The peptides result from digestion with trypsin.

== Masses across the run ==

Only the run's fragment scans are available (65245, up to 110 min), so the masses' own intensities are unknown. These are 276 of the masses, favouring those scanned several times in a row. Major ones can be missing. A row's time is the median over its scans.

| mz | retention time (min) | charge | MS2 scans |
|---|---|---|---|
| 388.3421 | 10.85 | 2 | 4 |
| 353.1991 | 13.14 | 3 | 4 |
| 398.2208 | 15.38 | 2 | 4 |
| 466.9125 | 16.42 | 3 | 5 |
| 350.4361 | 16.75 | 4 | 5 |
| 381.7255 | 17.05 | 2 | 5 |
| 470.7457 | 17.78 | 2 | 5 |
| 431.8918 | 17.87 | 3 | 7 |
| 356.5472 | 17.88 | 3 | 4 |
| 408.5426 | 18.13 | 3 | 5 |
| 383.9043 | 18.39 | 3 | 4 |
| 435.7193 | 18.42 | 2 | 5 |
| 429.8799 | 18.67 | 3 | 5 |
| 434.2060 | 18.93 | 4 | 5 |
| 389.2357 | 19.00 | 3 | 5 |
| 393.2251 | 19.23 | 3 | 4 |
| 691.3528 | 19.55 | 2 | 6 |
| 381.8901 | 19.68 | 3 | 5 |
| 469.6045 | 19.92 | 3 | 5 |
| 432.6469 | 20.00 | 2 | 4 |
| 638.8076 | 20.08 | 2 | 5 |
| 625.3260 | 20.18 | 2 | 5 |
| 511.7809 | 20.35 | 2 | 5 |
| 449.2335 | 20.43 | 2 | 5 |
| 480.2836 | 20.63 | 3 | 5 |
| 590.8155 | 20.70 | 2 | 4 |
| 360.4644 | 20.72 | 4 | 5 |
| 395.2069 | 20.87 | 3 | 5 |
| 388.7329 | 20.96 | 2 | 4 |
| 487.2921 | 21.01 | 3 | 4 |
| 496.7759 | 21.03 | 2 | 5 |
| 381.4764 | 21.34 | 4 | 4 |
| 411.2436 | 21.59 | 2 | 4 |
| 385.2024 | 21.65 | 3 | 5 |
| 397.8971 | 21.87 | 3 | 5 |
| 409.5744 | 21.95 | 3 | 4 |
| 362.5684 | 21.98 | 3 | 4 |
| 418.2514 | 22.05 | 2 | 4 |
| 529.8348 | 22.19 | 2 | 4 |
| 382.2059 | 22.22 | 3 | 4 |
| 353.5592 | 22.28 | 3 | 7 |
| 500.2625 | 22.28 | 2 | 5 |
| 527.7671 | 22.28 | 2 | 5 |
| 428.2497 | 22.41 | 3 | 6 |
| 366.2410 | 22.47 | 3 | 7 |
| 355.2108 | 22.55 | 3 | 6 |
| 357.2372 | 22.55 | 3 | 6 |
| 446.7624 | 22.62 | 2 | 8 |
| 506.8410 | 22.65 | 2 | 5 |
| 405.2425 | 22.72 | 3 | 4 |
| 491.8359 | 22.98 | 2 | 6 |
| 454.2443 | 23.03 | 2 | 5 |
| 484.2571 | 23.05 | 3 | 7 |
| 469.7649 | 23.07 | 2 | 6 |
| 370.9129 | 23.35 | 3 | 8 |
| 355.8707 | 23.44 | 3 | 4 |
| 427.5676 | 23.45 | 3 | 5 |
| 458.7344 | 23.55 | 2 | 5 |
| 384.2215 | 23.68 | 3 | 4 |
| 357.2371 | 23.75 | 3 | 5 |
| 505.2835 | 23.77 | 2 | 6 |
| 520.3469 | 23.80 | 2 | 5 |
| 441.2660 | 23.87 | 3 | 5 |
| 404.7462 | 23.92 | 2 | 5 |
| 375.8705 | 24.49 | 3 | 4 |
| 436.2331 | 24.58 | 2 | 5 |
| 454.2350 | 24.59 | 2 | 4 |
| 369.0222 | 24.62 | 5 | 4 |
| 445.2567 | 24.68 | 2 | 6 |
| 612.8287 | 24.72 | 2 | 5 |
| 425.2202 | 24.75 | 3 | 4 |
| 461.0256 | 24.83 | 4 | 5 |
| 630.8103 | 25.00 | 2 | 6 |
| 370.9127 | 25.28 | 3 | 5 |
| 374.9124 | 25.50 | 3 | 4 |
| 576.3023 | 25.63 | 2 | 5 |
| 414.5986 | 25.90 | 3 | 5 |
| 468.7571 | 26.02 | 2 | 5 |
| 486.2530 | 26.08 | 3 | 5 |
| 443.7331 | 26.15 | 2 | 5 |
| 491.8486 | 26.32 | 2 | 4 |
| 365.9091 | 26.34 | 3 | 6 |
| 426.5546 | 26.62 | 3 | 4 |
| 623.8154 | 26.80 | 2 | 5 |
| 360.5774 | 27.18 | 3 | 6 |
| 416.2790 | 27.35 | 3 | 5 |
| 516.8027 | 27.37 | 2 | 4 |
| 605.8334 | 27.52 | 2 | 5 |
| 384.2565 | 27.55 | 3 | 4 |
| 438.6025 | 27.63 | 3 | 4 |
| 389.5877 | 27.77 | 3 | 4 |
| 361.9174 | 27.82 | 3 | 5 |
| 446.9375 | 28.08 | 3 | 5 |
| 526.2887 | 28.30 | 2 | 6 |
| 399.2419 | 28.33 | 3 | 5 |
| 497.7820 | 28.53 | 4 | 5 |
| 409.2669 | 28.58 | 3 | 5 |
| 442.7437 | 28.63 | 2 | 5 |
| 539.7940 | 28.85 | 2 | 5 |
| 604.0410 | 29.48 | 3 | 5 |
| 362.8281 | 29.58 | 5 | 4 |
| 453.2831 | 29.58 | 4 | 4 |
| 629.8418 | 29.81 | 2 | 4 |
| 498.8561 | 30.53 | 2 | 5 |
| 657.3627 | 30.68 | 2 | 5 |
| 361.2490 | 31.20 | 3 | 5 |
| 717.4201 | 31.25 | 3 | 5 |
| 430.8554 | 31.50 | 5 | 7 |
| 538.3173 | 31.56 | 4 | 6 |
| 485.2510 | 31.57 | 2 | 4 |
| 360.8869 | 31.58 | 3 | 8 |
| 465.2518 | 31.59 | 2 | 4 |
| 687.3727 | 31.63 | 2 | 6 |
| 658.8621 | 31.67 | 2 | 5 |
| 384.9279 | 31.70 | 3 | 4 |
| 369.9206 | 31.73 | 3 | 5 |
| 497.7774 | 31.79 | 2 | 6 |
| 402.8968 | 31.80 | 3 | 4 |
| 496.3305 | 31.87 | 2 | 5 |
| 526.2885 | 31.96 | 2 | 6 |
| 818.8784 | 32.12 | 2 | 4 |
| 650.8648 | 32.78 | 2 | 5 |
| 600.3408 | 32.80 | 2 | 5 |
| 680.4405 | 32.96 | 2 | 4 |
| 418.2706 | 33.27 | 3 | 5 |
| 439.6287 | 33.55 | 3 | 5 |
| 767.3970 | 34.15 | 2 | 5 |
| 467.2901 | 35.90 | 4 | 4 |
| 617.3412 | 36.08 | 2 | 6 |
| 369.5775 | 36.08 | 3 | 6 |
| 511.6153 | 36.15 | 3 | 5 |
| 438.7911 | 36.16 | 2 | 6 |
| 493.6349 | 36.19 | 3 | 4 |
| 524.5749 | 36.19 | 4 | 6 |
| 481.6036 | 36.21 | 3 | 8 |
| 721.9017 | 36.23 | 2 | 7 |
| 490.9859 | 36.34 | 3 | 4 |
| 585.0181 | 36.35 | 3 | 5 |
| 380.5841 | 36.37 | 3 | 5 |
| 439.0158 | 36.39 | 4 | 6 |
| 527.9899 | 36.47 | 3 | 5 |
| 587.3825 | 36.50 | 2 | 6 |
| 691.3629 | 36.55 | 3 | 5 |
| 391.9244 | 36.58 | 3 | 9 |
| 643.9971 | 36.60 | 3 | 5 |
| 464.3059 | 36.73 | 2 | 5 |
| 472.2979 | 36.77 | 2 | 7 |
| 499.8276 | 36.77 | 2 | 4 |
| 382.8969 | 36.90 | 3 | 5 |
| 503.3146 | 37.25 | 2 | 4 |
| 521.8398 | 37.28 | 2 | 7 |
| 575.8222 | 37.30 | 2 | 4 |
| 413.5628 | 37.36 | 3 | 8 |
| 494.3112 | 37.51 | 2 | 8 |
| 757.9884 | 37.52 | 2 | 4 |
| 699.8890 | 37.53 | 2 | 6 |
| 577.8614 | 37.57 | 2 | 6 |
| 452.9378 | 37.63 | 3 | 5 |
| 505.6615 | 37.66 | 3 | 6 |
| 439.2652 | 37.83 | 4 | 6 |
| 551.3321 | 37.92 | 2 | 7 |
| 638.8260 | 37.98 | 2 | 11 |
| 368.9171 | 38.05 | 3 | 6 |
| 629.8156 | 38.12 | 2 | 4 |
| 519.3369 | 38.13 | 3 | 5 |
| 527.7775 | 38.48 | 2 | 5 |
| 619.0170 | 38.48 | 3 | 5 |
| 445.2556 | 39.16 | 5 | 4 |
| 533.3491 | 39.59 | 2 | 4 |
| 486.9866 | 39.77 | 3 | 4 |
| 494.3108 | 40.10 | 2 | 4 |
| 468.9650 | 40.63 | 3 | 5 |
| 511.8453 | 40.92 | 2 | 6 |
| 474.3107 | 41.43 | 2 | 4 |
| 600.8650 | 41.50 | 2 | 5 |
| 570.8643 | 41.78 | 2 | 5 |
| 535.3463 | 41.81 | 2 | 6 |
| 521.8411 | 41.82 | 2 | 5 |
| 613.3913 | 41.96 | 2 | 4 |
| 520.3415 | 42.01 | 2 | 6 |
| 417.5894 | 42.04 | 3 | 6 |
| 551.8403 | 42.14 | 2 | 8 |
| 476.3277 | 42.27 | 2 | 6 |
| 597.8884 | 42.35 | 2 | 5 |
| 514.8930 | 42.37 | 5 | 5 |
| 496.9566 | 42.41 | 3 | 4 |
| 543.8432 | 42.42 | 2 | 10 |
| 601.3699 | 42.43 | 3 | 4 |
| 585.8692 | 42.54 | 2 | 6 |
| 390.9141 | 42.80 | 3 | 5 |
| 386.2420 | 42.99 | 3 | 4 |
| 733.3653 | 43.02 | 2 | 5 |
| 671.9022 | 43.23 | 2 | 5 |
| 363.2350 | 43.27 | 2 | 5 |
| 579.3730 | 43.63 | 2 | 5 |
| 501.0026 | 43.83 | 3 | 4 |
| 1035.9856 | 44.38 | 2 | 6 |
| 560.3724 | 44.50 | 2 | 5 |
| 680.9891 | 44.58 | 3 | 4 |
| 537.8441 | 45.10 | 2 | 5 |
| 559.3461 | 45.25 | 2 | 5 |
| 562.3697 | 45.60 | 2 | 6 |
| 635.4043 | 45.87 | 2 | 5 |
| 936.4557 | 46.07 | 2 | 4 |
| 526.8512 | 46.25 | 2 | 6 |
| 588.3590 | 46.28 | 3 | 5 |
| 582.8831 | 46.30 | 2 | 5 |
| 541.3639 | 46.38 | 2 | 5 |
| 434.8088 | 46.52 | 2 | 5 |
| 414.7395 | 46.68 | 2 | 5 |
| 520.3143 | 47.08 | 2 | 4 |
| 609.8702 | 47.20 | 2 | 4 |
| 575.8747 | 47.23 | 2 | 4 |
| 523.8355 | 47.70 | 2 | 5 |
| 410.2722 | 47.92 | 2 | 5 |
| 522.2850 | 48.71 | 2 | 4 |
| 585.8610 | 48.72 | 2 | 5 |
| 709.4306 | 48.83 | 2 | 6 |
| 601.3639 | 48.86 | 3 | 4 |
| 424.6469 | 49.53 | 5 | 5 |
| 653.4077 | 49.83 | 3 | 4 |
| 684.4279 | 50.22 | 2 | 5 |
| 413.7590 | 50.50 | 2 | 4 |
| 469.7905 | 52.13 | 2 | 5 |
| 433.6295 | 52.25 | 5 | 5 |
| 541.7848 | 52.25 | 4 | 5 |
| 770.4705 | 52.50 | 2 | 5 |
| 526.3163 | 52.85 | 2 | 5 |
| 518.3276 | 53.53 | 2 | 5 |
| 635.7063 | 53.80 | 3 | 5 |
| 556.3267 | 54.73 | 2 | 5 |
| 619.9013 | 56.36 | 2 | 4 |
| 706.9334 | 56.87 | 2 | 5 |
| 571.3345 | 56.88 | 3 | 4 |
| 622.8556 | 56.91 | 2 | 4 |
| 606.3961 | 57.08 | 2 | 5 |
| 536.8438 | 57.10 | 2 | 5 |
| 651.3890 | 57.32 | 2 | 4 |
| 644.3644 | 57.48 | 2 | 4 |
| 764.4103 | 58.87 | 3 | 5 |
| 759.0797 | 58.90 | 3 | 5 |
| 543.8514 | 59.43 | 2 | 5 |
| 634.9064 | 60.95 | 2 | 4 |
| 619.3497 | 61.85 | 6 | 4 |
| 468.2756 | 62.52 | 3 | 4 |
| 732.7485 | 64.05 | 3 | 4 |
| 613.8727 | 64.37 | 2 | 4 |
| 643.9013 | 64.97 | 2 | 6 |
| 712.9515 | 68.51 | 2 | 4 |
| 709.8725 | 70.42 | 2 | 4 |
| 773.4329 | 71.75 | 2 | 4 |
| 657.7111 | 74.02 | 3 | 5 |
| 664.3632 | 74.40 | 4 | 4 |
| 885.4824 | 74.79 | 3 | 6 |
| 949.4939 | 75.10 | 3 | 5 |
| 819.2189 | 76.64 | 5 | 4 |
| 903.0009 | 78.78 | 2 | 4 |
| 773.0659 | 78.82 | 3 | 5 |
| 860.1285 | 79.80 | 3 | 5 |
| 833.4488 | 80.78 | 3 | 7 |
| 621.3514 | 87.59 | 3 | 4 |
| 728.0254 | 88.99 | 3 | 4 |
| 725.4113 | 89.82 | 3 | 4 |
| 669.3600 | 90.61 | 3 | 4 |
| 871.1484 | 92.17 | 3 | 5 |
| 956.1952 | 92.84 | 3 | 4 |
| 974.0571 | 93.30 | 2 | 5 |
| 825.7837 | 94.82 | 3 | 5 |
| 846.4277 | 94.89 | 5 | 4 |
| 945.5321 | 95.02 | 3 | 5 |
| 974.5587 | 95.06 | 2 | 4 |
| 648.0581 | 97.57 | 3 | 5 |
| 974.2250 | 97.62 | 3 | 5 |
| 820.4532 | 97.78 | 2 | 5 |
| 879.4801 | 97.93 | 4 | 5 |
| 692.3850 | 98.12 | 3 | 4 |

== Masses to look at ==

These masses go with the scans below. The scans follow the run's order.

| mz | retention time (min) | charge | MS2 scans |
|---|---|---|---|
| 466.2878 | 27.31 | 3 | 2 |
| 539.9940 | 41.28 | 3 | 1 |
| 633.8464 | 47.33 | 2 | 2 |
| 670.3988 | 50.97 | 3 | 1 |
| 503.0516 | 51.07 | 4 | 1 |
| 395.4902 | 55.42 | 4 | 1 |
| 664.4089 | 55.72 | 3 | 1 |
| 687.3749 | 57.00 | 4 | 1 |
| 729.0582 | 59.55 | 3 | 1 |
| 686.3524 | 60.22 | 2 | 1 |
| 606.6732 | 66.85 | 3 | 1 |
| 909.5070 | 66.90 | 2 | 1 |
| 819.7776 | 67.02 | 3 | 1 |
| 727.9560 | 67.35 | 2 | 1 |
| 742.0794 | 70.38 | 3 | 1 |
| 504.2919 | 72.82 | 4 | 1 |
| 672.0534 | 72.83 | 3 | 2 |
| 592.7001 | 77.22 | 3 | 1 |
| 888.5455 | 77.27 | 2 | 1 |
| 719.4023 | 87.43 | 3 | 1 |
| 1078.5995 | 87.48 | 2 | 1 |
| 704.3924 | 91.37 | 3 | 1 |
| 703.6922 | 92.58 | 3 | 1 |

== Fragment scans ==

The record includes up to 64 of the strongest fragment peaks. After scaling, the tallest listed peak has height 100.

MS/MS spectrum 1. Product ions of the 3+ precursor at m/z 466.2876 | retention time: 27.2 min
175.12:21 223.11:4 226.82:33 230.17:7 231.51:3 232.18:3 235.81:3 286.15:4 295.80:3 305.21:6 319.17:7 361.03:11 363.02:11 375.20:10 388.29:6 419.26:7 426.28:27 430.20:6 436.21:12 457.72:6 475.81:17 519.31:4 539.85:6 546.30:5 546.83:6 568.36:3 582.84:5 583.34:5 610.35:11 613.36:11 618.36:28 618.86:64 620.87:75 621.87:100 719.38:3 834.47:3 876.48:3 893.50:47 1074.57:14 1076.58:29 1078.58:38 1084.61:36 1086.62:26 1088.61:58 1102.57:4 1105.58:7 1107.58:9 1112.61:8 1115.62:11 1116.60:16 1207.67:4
Call: [TMTpro]-NK[TMTpro]VQGSR
Chance of being right: 0.90
Competing matches: none
Peak identities:
y1: 175.12
tag ion: 305.21
y3: 319.17
b1: 419.26
b2(2+): 426.28
y4-NH3: 430.20
b3(2+): 475.81
b4(2+): 539.85
y5: 546.30
b5(2+): 568.36

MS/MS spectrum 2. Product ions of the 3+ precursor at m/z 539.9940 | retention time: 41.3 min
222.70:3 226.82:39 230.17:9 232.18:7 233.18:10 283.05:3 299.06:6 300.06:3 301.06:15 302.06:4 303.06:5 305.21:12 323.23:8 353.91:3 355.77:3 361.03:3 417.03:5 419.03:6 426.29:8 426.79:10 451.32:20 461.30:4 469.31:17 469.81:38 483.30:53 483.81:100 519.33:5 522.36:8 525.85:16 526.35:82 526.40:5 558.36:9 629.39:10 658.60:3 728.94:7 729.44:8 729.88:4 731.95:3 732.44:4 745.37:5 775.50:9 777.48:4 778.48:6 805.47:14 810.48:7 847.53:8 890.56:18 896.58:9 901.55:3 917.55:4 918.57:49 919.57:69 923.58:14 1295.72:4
Call: no confident match

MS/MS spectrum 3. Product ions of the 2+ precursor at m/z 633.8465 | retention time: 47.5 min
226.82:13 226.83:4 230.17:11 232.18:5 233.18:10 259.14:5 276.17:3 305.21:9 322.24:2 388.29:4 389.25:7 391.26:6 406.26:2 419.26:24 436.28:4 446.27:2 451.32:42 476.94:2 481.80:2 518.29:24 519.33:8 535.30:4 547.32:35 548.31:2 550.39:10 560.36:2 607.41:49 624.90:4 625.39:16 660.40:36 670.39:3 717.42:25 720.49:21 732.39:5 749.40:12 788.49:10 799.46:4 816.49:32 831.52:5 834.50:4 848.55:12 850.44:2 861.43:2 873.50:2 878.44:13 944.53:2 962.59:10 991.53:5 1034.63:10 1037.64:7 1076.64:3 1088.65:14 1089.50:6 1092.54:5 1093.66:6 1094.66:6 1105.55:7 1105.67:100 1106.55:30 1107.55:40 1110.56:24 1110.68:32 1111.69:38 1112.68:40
Call: [TMTpro]-TEVDELTR
Chance of being right: 0.90
Competing matches: none
Peak identities:
y2-NH3: 259.14
y2: 276.17
tag ion: 305.21
y3: 389.25
b1: 406.26
y4: 518.29
b2: 535.30
y6: 732.39
b4: 749.40
a5: 850.44
y7: 861.43
b5: 878.44
b6: 991.53

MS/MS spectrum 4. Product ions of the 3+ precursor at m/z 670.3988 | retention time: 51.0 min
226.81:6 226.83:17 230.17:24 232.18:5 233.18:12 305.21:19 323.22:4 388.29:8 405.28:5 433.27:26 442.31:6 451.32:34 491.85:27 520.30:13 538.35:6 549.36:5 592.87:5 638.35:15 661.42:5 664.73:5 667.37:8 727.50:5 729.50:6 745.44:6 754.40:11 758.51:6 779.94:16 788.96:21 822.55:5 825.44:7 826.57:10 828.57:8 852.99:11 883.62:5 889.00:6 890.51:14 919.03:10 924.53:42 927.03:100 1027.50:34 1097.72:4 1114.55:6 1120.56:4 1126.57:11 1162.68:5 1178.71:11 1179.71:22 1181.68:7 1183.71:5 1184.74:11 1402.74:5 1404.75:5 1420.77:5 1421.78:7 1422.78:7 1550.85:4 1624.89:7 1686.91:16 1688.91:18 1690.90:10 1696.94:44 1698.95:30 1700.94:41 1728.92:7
Call: [TMTpro]-QSFSASDVK[TMTpro]K[TMTpro]
Chance of being right: 0.99
Competing matches: none
Peak identities:
tag ion: 305.21
a1: 405.28
b1: 433.27
y2(2+): 442.31
y1: 451.32
y3(2+): 491.85
b2: 520.30
y4(2+): 549.36
y5(2+): 592.87
p-NH3(3+): 664.73
b3: 667.37
y8(2+): 745.44
b4: 754.40
b9(2+): 779.94
y9(2+): 788.96
b5: 825.44
y2: 883.62
b7: 1027.50
y4: 1097.72
b8: 1126.57
y5: 1184.74

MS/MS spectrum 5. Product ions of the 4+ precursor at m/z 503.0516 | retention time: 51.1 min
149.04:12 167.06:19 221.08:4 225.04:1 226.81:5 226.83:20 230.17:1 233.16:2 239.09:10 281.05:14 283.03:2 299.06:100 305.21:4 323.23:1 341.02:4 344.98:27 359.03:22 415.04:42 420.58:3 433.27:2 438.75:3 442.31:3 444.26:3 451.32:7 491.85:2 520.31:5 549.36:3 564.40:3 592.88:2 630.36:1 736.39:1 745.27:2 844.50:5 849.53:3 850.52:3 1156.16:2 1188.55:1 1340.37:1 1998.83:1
The same neutral mass as scan 4, in a different charge state and at about the same time. Shared peaks include that scan's b1, b2, y1, y2(2+), y3(2+), y4(2+) and y5(2+).
Call: [TMTpro]-QSFSASDVK[TMTpro]K[TMTpro]
Chance of being right: 0.90
Competing matches: none
Peak identities:
tag ion: 305.21
b1: 433.27
y2(2+): 442.31
y1: 451.32
y3(2+): 491.85
b2: 520.31
y4(2+): 549.36
y5(2+): 592.88
b4-H2O: 736.39

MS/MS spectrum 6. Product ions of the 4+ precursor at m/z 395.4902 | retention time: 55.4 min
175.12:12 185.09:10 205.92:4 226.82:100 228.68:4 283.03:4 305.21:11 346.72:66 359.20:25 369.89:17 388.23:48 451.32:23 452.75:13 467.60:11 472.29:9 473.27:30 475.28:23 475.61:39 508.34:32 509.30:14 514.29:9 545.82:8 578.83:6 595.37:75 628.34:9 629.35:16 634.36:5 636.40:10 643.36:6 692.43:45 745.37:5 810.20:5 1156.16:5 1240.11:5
Call: [TMTpro]-TRLEFRIPSR
Chance of being right: 0.99
Competing matches: none
Peak identities:
y1: 175.12
tag ion: 305.21
y3: 359.20
b6(3+): 369.89
y6(2+): 388.23
y7(2+): 452.75
y4: 472.29
y8(2+): 509.30
b6-NH3(2+): 545.82
y9-NH3(2+): 578.83

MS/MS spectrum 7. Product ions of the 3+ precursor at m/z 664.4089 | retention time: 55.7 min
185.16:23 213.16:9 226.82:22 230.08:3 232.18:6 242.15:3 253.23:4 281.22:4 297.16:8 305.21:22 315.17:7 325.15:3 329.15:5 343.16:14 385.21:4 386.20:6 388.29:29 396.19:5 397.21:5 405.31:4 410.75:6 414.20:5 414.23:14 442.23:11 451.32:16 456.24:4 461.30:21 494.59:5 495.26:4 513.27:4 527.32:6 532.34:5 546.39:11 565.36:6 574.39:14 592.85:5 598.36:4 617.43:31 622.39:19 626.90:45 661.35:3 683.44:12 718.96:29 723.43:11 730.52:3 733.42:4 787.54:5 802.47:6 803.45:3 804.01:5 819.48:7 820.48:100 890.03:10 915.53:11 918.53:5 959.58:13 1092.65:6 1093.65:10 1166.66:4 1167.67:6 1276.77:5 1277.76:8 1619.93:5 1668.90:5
Call: IVGDGIAIK[TMTpro]PTGNK[TMTpro]
Chance of being right: 0.99
Competing matches: none
Peak identities:
a2: 185.16
b2: 213.16
int(GDG): 230.08
int(GIA): 242.15
tag ion: 305.21
int(VGDG): 329.15
int(GDGI): 343.16
b4: 385.21
y5(2+): 410.75
a5: 414.23
b5: 442.23
y1: 451.32
int(IK[TMTpro]): 546.39
y2: 565.36
int(AIK[TMTpro]): 617.43
y3: 622.39
y6(2+): 626.90
y7(2+): 683.44
y8(2+): 718.96
y4: 723.43
int(IAIK[TMTpro]): 730.52
y5-H2O: 802.47
y5-NH3: 803.45
y10(2+): 804.01
y5: 820.48
y12(2+): 890.03

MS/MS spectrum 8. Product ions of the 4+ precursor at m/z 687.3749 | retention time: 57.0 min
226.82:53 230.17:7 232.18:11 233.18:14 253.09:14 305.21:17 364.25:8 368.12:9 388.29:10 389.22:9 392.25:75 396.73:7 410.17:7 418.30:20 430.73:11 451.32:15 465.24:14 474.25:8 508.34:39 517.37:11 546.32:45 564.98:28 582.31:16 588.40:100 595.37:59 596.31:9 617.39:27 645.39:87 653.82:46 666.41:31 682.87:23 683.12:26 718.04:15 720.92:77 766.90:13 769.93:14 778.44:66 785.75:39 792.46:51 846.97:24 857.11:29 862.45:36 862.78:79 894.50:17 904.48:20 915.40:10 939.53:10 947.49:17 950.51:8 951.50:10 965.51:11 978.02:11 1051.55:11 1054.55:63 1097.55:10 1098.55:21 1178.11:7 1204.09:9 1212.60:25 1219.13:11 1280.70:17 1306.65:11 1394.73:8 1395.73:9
Call: [TMTpro]-SPGVFFDHDGGK[TMTpro]NNASGK[TMTpro]
Chance of being right: 0.99
Competing matches: none
Peak identities:
int(DH): 253.09
tag ion: 305.21
a1: 364.25
int(DHD): 368.12
b1: 392.25
int(FFD): 410.17
y1: 451.32
y2: 508.34
b3: 546.32
y11(3+): 564.98
y3: 595.37
b8(2+): 596.31
a4: 617.39
b4: 645.39
b9(2+): 653.82
y4: 666.41
p-H2O(4+): 682.87
p-NH3(4+): 683.12
b15(3+): 718.04
y9(2+): 720.92
y10-NH3(2+): 769.93
y10(2+): 778.44
y17(3+): 785.75
b5: 792.46
y11(2+): 846.97
y6: 894.50
y12(2+): 904.48
b6: 939.53
y13(2+): 978.02
y14(2+): 1051.55
b7: 1054.55
y17(2+): 1178.11
b9: 1306.65

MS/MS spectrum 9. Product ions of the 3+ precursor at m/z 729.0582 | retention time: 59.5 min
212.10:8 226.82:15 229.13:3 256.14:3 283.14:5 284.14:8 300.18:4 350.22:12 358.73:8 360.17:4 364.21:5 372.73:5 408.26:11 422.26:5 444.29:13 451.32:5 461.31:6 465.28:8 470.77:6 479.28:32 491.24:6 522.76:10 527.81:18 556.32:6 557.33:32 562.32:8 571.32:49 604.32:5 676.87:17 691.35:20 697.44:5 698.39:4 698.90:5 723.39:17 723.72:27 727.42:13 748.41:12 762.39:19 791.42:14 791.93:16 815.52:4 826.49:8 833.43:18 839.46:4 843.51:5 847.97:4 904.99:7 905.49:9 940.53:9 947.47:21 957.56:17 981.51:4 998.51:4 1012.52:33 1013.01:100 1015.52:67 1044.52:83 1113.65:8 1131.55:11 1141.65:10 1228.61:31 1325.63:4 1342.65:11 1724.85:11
Call: [TMTpro]-RPWVNPSPNAASLNMAR
Chance of being right: 0.99
Competing matches: none
Peak identities:
int(NP): 212.10
y2-NH3: 229.13
int(PW-CO): 256.14
int(PNA): 283.14
int(PW): 284.14
y3-NH3: 360.17
b3-NH3(2+): 364.21
b3(2+): 372.73
b4(2+): 422.26
b1: 461.31
b5-NH3(2+): 470.77
b5(2+): 479.28
y4: 491.24
y10(2+): 522.76
b6(2+): 527.81
b7-H2O(2+): 562.32
b7(2+): 571.32
y5: 604.32
b9(2+): 676.87
y6: 691.35
p-NH3(3+): 723.39
p-NH3(3+) isotope: 723.72
b3-NH3: 727.42
y7: 762.39
b12(2+): 791.42
b12(2+) isotope: 791.93
a4: 815.52
b4-NH3: 826.49
y8: 833.43
b4: 843.51
b13(2+): 847.97
b14(2+): 904.99
b14(2+) isotope: 905.49
b5-NH3: 940.53
y9: 947.47
b5: 957.56
y10: 1044.52
y11: 1131.55
b7: 1141.65
y12: 1228.61
y13-NH3: 1325.63
y13: 1342.65
y16: 1724.85

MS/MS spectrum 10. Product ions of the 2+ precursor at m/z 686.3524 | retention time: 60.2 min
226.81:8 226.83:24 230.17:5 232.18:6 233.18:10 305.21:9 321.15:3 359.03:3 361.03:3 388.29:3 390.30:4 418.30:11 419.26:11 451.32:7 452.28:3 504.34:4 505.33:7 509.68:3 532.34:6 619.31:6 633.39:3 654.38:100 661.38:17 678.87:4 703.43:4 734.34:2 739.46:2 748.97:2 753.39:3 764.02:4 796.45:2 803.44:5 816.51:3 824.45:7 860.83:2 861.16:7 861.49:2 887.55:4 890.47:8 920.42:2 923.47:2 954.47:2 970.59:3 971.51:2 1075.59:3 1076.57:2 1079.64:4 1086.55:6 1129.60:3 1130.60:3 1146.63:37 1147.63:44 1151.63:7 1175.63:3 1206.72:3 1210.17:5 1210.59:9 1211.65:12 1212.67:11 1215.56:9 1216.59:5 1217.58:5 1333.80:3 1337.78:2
Call: [TMTpro]-FWDSTAGQR
Chance of being right: 0.35
Competing matches: another sequence or form, probability 0.65
Peak identities:
tag ion: 305.21
b1: 452.28
y6: 619.31
y7: 734.34
b3: 753.39
y8: 920.42
Apparently also in the isolation window: [TMTpro]-LSPTLAM[Oxidation]YR [z=2] - b2 505.33, b4 703.43, b5 816.51, b6 887.55, y8 954.47

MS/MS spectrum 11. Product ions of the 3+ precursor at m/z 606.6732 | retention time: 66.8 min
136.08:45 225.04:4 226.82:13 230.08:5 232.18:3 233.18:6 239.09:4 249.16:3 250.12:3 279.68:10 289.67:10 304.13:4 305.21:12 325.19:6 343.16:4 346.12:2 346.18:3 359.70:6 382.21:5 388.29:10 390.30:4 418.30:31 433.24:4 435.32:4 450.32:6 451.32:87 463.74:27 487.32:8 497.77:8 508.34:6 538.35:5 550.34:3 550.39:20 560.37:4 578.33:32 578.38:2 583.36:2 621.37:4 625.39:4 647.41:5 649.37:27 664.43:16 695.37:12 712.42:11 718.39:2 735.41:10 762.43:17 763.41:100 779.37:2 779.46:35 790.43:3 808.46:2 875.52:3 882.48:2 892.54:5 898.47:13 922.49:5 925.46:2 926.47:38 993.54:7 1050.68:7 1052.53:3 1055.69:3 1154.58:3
Call: [TMTpro]-LC[Carbamidomethyl]ANYIDNVK[TMTpro]
Chance of being right: 0.99
Competing matches: none
Peak identities:
imm Y: 136.08
int(DN): 230.08
tag ion: 305.21
int(IDN): 343.16
int(C[Carbamidomethyl]AN): 346.12
a1: 390.30
b1: 418.30
y1: 451.32
a2: 550.34
y2: 550.39
b2: 578.33
a3: 621.37
y3-NH3: 647.41
b3: 649.37
y3: 664.43
a4: 735.41
y4-NH3: 762.43
b4: 763.41
y4: 779.46
y5-NH3: 875.52
y5: 892.54
a5: 898.47
b5: 926.47
b7: 1154.58

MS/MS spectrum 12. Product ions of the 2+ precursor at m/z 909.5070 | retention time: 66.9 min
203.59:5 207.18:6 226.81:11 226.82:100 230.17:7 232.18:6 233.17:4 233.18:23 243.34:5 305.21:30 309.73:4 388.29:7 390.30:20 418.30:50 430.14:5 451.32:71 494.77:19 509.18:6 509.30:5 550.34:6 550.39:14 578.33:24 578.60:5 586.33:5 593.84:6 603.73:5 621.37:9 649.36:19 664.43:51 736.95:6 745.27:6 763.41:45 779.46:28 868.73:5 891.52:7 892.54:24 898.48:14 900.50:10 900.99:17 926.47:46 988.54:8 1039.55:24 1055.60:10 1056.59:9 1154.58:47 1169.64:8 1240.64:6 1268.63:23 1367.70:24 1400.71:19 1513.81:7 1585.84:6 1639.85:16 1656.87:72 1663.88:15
The same neutral mass as scan 11, in a different charge state and at about the same time. Recurring here: scan 11's b4, b5, b7, y1, y2, y3, y4 and y5.
Call: [TMTpro]-LC[Carbamidomethyl]ANYIDNVK[TMTpro]
Chance of being right: 0.99
Competing matches: none
Peak identities:
tag ion: 305.21
a1: 390.30
b1: 418.30
y1: 451.32
int(C[Carbamidomethyl]ANY): 509.18
a2: 550.34
y2: 550.39
b2: 578.33
a3: 621.37
b3: 649.36
y3: 664.43
b4: 763.41
y4: 779.46
y5: 892.54
a5: 898.48
p-H2O(2+): 900.50
p-NH3(2+): 900.99
b5: 926.47
b6: 1039.55
y6: 1055.60
b7: 1154.58
y7: 1169.64
b8: 1268.63
b9: 1367.70
y9: 1400.71

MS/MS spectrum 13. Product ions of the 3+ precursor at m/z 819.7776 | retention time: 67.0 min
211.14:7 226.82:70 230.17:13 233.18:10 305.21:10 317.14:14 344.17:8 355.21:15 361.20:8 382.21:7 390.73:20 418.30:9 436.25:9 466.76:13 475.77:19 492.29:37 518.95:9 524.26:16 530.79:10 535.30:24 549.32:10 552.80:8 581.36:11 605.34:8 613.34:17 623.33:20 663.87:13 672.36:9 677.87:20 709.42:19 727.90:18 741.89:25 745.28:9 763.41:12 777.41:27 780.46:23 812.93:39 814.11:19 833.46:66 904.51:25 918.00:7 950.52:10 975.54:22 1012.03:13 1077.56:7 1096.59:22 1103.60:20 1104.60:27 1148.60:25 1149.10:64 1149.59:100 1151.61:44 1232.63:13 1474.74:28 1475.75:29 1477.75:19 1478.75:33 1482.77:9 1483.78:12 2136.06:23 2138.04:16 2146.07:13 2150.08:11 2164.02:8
Call: [TMTpro]-MK[TMTpro]DNQEQAAPIVYWR
Chance of being right: 0.99
Competing matches: none
Peak identities:
tag ion: 305.21
y2-NH3: 344.17
y2: 361.20
b1: 436.25
b3(2+): 492.29
y3: 524.26
b4(2+): 549.32
b5(2+): 613.34
y4: 623.33
b6(2+): 677.87
b7(2+): 741.89
b8(2+): 777.41
b9(2+): 812.93
p-NH3(3+): 814.11
y6: 833.46
y7: 904.51
b11(2+): 918.00
y8: 975.54
y9: 1103.60
y9 isotope: 1104.60
y10: 1232.63
y12: 1474.74
y12 isotope: 1475.75

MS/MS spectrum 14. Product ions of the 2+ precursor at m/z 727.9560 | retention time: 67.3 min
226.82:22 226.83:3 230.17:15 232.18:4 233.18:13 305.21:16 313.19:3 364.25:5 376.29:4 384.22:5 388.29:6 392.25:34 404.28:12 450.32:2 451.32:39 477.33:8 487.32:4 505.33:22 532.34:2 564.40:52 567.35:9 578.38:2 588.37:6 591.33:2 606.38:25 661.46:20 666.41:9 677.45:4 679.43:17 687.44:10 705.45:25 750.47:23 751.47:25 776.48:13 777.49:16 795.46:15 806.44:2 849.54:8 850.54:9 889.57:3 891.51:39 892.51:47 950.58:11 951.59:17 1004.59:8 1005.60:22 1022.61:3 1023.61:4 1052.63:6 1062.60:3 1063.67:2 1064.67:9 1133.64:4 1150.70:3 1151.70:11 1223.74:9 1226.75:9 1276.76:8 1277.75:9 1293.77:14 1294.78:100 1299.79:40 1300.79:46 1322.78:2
Call: [TMTpro]-SITVADLK[TMTpro]
Chance of being right: 0.99
Competing matches: none
Peak identities:
tag ion: 305.21
a1: 364.25
b1: 392.25
y1: 451.32
a2: 477.33
b2-H2O: 487.32
b2: 505.33
y7(2+): 532.34
y2: 564.40
a3: 578.38
b3-H2O: 588.37
b3: 606.38
a4: 677.45
y3: 679.43
b4-H2O: 687.44
b4: 705.45
y4: 750.47
b5: 776.48
y5: 849.54
b6: 891.51
y6: 950.58
b7: 1004.59
y7: 1063.67

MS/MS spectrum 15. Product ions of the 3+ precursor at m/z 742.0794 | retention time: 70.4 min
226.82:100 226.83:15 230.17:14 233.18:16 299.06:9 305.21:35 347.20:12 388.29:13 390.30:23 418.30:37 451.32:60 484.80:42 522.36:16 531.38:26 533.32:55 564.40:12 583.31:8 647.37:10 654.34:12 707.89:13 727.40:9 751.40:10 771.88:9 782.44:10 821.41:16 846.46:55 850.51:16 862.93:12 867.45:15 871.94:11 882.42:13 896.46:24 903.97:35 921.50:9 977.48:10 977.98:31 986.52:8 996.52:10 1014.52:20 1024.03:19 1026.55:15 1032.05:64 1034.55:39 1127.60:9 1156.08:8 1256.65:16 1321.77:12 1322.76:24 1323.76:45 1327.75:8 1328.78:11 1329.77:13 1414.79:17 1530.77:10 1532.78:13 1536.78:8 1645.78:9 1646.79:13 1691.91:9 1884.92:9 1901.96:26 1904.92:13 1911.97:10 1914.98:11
Call: [TMTpro]-IN[Deamidated]NYGFIETPYRK[TMTpro]
Chance of being right: 0.99
Competing matches: none
Peak identities:
tag ion: 305.21
a1: 390.30
b1: 418.30
y1: 451.32
y5(2+): 484.80
b2: 533.32
b3: 647.37
y9(2+): 707.89
y11(2+): 846.46
y4-NH3: 850.51
b5: 867.45
y12(2+): 903.97
a6: 986.52
b6-H2O: 996.52
b6: 1014.52
b7: 1127.60
b8: 1256.65
y9: 1414.79
y11: 1691.91

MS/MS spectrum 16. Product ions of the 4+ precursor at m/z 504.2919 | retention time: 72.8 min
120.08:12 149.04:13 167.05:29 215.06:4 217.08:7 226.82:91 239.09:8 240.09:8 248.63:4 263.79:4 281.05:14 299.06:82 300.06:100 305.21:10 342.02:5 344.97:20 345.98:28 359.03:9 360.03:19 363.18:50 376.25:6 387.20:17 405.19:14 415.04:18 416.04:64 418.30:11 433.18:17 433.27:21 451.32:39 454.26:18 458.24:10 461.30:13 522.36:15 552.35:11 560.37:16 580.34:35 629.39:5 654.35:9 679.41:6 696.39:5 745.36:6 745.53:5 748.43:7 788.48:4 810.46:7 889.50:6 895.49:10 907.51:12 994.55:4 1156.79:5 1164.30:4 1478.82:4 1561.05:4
Call: [TMTpro]-GAFVSEVLPGSGSAK[TMTpro]
Chance of being right: 0.99
Competing matches: none
Peak identities:
imm F: 120.08
tag ion: 305.21
b2: 433.27
y1: 451.32
y7(2+): 454.26
y2: 522.36
a3: 552.35
b3: 580.34
b4: 679.41
b5-H2O: 748.43
y6: 810.46
b6: 895.49
y7: 907.51
b7: 994.55

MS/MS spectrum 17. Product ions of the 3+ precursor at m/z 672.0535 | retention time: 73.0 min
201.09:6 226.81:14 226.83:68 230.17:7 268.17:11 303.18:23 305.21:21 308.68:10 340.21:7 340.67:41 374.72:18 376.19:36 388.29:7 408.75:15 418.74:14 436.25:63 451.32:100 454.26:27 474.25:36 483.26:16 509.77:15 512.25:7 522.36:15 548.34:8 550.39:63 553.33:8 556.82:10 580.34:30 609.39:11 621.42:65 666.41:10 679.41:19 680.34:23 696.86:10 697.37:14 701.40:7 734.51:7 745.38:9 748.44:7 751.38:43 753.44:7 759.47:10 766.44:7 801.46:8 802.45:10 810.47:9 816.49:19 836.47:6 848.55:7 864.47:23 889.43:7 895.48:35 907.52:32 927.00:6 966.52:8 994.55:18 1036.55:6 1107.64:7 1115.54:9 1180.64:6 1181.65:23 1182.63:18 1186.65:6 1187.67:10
The same neutral mass as scan 16, at another charge and at about the same time. Recurring here: that scan's b4, b6, b7, y1, y2, y6, y7 and y7(2+).
Call: [TMTpro]-GAFVSEVLPGSGSAK[TMTpro]
Chance of being right: 0.99
Competing matches: none
Peak identities:
int(LPG): 268.17
tag ion: 305.21
y1: 451.32
y7(2+): 454.26
y2: 522.36
b3: 580.34
y3: 609.39
y4: 666.41
b4: 679.41
b5-H2O: 748.44
y5: 753.44
b5: 766.44
y6: 810.47
b6: 895.48
y7: 907.52
b7: 994.55
b8: 1107.64

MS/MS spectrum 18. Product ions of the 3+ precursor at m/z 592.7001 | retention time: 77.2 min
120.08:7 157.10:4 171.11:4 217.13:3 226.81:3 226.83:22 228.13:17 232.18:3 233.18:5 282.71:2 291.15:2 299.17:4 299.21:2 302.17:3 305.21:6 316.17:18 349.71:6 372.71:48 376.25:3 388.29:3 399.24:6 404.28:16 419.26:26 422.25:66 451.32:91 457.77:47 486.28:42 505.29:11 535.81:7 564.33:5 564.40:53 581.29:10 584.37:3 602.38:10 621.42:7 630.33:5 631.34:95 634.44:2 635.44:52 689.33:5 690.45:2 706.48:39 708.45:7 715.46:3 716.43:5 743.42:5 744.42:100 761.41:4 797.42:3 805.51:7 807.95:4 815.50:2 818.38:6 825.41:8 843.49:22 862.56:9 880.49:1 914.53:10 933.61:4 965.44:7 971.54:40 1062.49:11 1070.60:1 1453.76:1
Call: [TMTpro]-NPDIVAGVAALK[TMTpro]
Chance of being right: 0.99
Competing matches: none
Peak identities:
int(GV): 157.10
int(VA): 171.11
int(VAG): 228.13
y2(2+): 282.71
int(AGVA): 299.17
tag ion: 305.21
b1: 419.26
y1: 451.32
y2: 564.40
b3: 631.34
y3: 635.44
y4: 706.48
a4: 716.43
b4: 744.42
a5: 815.50
b5: 843.49
y6: 862.56
b6: 914.53
y7: 933.61
b7: 971.54
Apparently also in the isolation window: [TMTpro]-M[Oxidation]EPFFPSGLK[TMTpro] [z=3] - b2 581.29, y3 621.42, y4 708.45, y5 805.51, b4 825.41

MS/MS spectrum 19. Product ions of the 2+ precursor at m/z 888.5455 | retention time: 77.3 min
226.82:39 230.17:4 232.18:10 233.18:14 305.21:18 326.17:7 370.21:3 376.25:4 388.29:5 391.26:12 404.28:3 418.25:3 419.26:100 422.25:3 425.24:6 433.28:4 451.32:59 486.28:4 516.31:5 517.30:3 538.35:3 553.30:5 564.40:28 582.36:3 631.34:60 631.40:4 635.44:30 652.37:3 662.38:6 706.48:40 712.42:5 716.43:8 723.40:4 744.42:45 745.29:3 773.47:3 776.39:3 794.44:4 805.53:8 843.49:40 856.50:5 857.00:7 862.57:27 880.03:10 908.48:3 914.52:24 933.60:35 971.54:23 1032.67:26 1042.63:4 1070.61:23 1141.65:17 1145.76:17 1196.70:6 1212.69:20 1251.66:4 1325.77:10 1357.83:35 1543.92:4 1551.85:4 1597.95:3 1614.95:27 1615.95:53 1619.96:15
Same neutral mass as scan 18, at another charge and at about the same time. Recurring here: scan 18's b6, b7, y1, y2, y3, y4, y6 and y7.
Call: [TMTpro]-NPDIVAGVAALK[TMTpro]
Chance of being right: 0.99
Competing matches: none
Peak identities:
tag ion: 305.21
int(PDI): 326.17
a1: 391.26
b1: 419.26
int(PDIV): 425.24
y1: 451.32
b2: 516.31
int(PDIVAG): 553.30
y2: 564.40
b3: 631.34
y3: 635.44
y4: 706.48
a4: 716.43
b4: 744.42
b5: 843.49
y6: 862.57
p-NH3(2+): 880.03
b6: 914.52
y7: 933.60
b7: 971.54
y8: 1032.67
b8: 1070.61
b9: 1141.65
y9: 1145.76
b10: 1212.69
b11: 1325.77
y11: 1357.83

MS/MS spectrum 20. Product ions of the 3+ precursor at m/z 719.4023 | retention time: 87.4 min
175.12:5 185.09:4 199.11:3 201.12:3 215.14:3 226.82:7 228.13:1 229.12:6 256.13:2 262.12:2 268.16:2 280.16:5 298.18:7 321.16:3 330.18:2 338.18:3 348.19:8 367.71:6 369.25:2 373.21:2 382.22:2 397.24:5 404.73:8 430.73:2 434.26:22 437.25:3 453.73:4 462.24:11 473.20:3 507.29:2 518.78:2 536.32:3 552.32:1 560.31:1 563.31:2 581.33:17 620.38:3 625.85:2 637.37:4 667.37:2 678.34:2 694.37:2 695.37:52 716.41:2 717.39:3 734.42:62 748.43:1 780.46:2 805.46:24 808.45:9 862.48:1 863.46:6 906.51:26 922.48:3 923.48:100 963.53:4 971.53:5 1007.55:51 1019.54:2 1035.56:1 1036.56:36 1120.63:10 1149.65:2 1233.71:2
Call: [TMTpro]-EFNLDLITTAPTVVYR
Chance of being right: 0.99
Competing matches: none
Peak identities:
y1: 175.12
int(PT): 199.11
int(TV): 201.12
int(IT): 215.14
int(NL): 228.13
int(LD): 229.12
int(FN): 262.12
int(PTV-H2O): 280.16
int(PTV): 298.18
y2-NH3: 321.16
y2: 338.18
y6(2+): 367.71
int(PTVV): 397.24
b1: 434.26
y3: 437.25
y4: 536.32
int(PTVVY): 560.31
b2-H2O: 563.31
b2: 581.33
y5: 637.37
a3: 667.37
b3-NH3: 678.34
b3: 695.37
y6-H2O: 716.41
y6-NH3: 717.39
y6: 734.42
a4: 780.46
y7: 805.46
b4: 808.45
y8: 906.51
b5: 923.48
y9: 1007.55
b6-NH3: 1019.54
b6: 1036.56
y10: 1120.63
b7: 1149.65
y11: 1233.71

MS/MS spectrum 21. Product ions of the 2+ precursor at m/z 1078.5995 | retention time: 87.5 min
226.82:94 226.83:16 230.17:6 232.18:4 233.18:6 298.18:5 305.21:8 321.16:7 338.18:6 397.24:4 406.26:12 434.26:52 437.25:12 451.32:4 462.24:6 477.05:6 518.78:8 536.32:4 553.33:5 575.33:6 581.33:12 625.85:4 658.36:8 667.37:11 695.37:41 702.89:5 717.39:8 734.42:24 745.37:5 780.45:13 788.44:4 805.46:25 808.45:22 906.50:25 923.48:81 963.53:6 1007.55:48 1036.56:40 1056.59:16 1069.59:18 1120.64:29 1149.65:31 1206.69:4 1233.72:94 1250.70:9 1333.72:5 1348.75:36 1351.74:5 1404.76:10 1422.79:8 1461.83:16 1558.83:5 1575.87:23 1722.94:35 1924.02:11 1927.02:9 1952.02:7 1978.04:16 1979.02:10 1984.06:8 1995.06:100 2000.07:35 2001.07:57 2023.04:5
Same neutral mass as scan 20, at another charge and at about the same time. The peaks in common include scan 20's y3, y4, y6, y7, y8, y9, y10 and y11.
Call: [TMTpro]-EFNLDLITTAPTVVYR
Chance of being right: 0.99
Competing matches: none
Peak identities:
int(PTV): 298.18
tag ion: 305.21
y2-NH3: 321.16
y2: 338.18
int(PTVV): 397.24
a1: 406.26
b1: 434.26
y3: 437.25
y4: 536.32
a2: 553.33
b2: 581.33
a3: 667.37
b3: 695.37
y6-NH3: 717.39
y6: 734.42
a4: 780.45
y14(2+): 788.44
y7: 805.46
b4: 808.45
y8: 906.50
b5: 923.48
y9: 1007.55
b6: 1036.56
p-H2O(2+): 1069.59
y10: 1120.64
b7: 1149.65
y11: 1233.72
b8: 1250.70
b9-H2O: 1333.72
y12: 1348.75
b9: 1351.74
b10-H2O: 1404.76
b10: 1422.79
y13: 1461.83
y14: 1575.87
y15: 1722.94

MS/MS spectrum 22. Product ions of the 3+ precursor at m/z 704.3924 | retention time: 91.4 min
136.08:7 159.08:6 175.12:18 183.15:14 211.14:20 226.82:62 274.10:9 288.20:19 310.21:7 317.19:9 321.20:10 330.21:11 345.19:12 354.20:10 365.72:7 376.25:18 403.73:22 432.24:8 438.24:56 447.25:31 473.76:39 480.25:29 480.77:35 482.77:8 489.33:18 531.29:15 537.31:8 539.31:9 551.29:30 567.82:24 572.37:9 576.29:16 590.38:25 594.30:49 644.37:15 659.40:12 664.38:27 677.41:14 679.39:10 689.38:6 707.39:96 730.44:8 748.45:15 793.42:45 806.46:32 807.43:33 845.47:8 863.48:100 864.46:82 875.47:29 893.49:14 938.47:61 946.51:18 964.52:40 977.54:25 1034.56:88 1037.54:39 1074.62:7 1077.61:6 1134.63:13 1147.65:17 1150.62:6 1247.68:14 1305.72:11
Call: [TMTpro]-DSSLVSAIGLAELAYAAR
Chance of being right: 0.99
Competing matches: none
Peak identities:
imm Y: 136.08
int(SA): 159.08
y1: 175.12
y3: 317.19
y4: 480.25
y5: 551.29
b3-H2O: 576.29
b3: 594.30
y6: 664.38
a4: 679.39
b4-H2O: 689.38
b4: 707.39
y7: 793.42
b5: 806.46
y8: 864.46
b6-H2O: 875.47
b6: 893.49
b7-H2O: 946.51
b7: 964.52
y9: 977.54
y10: 1034.56
b8: 1077.61
b9: 1134.63
y11: 1147.65
y13: 1305.72

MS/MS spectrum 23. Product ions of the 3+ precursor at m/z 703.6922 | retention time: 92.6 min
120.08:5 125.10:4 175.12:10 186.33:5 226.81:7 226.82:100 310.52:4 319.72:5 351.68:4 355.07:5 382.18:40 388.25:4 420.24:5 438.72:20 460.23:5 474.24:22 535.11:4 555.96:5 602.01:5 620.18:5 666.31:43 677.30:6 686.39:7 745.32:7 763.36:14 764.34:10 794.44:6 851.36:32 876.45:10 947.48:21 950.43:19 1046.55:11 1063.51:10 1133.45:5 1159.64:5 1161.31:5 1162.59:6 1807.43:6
Call: [TMTpro]-DMDPLAVLVSSANAMDR
Chance of being right: 0.99
Competing matches: none
Peak identities:
y1: 175.12
b1: 420.24
b3: 666.31
y6: 677.30
b4: 763.36
y7: 764.34
y8: 851.36
b5: 876.45
b6: 947.48
y9: 950.43
b7: 1046.55
y10: 1063.51
b8: 1159.64
y11: 1162.59

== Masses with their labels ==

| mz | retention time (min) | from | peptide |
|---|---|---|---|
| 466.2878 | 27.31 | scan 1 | [TMTpro]-NK[TMTpro]VQGSR |
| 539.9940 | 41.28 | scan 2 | unknown |
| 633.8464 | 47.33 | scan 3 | [TMTpro]-TEVDELTR |
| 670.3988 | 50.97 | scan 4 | [TMTpro]-QSFSASDVK[TMTpro]K[TMTpro] |
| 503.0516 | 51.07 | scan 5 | [TMTpro]-QSFSASDVK[TMTpro]K[TMTpro] |
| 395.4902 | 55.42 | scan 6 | [TMTpro]-TRLEFRIPSR |
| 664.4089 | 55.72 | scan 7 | IVGDGIAIK[TMTpro]PTGNK[TMTpro] |
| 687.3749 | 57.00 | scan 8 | [TMTpro]-SPGVFFDHDGGK[TMTpro]NNASGK[TMTpro] |
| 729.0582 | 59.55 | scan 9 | [TMTpro]-RPWVNPSPNAASLNMAR |
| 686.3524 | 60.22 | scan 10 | [TMTpro]-FWDSTAGQR (only a guess) |
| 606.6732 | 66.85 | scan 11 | [TMTpro]-LC[Carbamidomethyl]ANYIDNVK[TMTpro] |
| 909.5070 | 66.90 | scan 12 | [TMTpro]-LC[Carbamidomethyl]ANYIDNVK[TMTpro] |
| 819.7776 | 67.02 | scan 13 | [TMTpro]-MK[TMTpro]DNQEQAAPIVYWR |
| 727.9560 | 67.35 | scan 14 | [TMTpro]-SITVADLK[TMTpro] |
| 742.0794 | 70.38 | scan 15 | [TMTpro]-IN[Deamidated]NYGFIETPYRK[TMTpro] |
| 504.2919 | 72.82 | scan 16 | [TMTpro]-GAFVSEVLPGSGSAK[TMTpro] |
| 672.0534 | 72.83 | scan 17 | [TMTpro]-GAFVSEVLPGSGSAK[TMTpro] |
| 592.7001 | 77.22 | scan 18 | [TMTpro]-NPDIVAGVAALK[TMTpro] |
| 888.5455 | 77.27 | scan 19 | [TMTpro]-NPDIVAGVAALK[TMTpro] |
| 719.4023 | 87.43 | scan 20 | [TMTpro]-EFNLDLITTAPTVVYR |
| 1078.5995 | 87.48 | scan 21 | [TMTpro]-EFNLDLITTAPTVVYR |
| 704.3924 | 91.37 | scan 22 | [TMTpro]-DSSLVSAIGLAELAYAAR |
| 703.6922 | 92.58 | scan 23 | [TMTpro]-DMDPLAVLVSSANAMDR |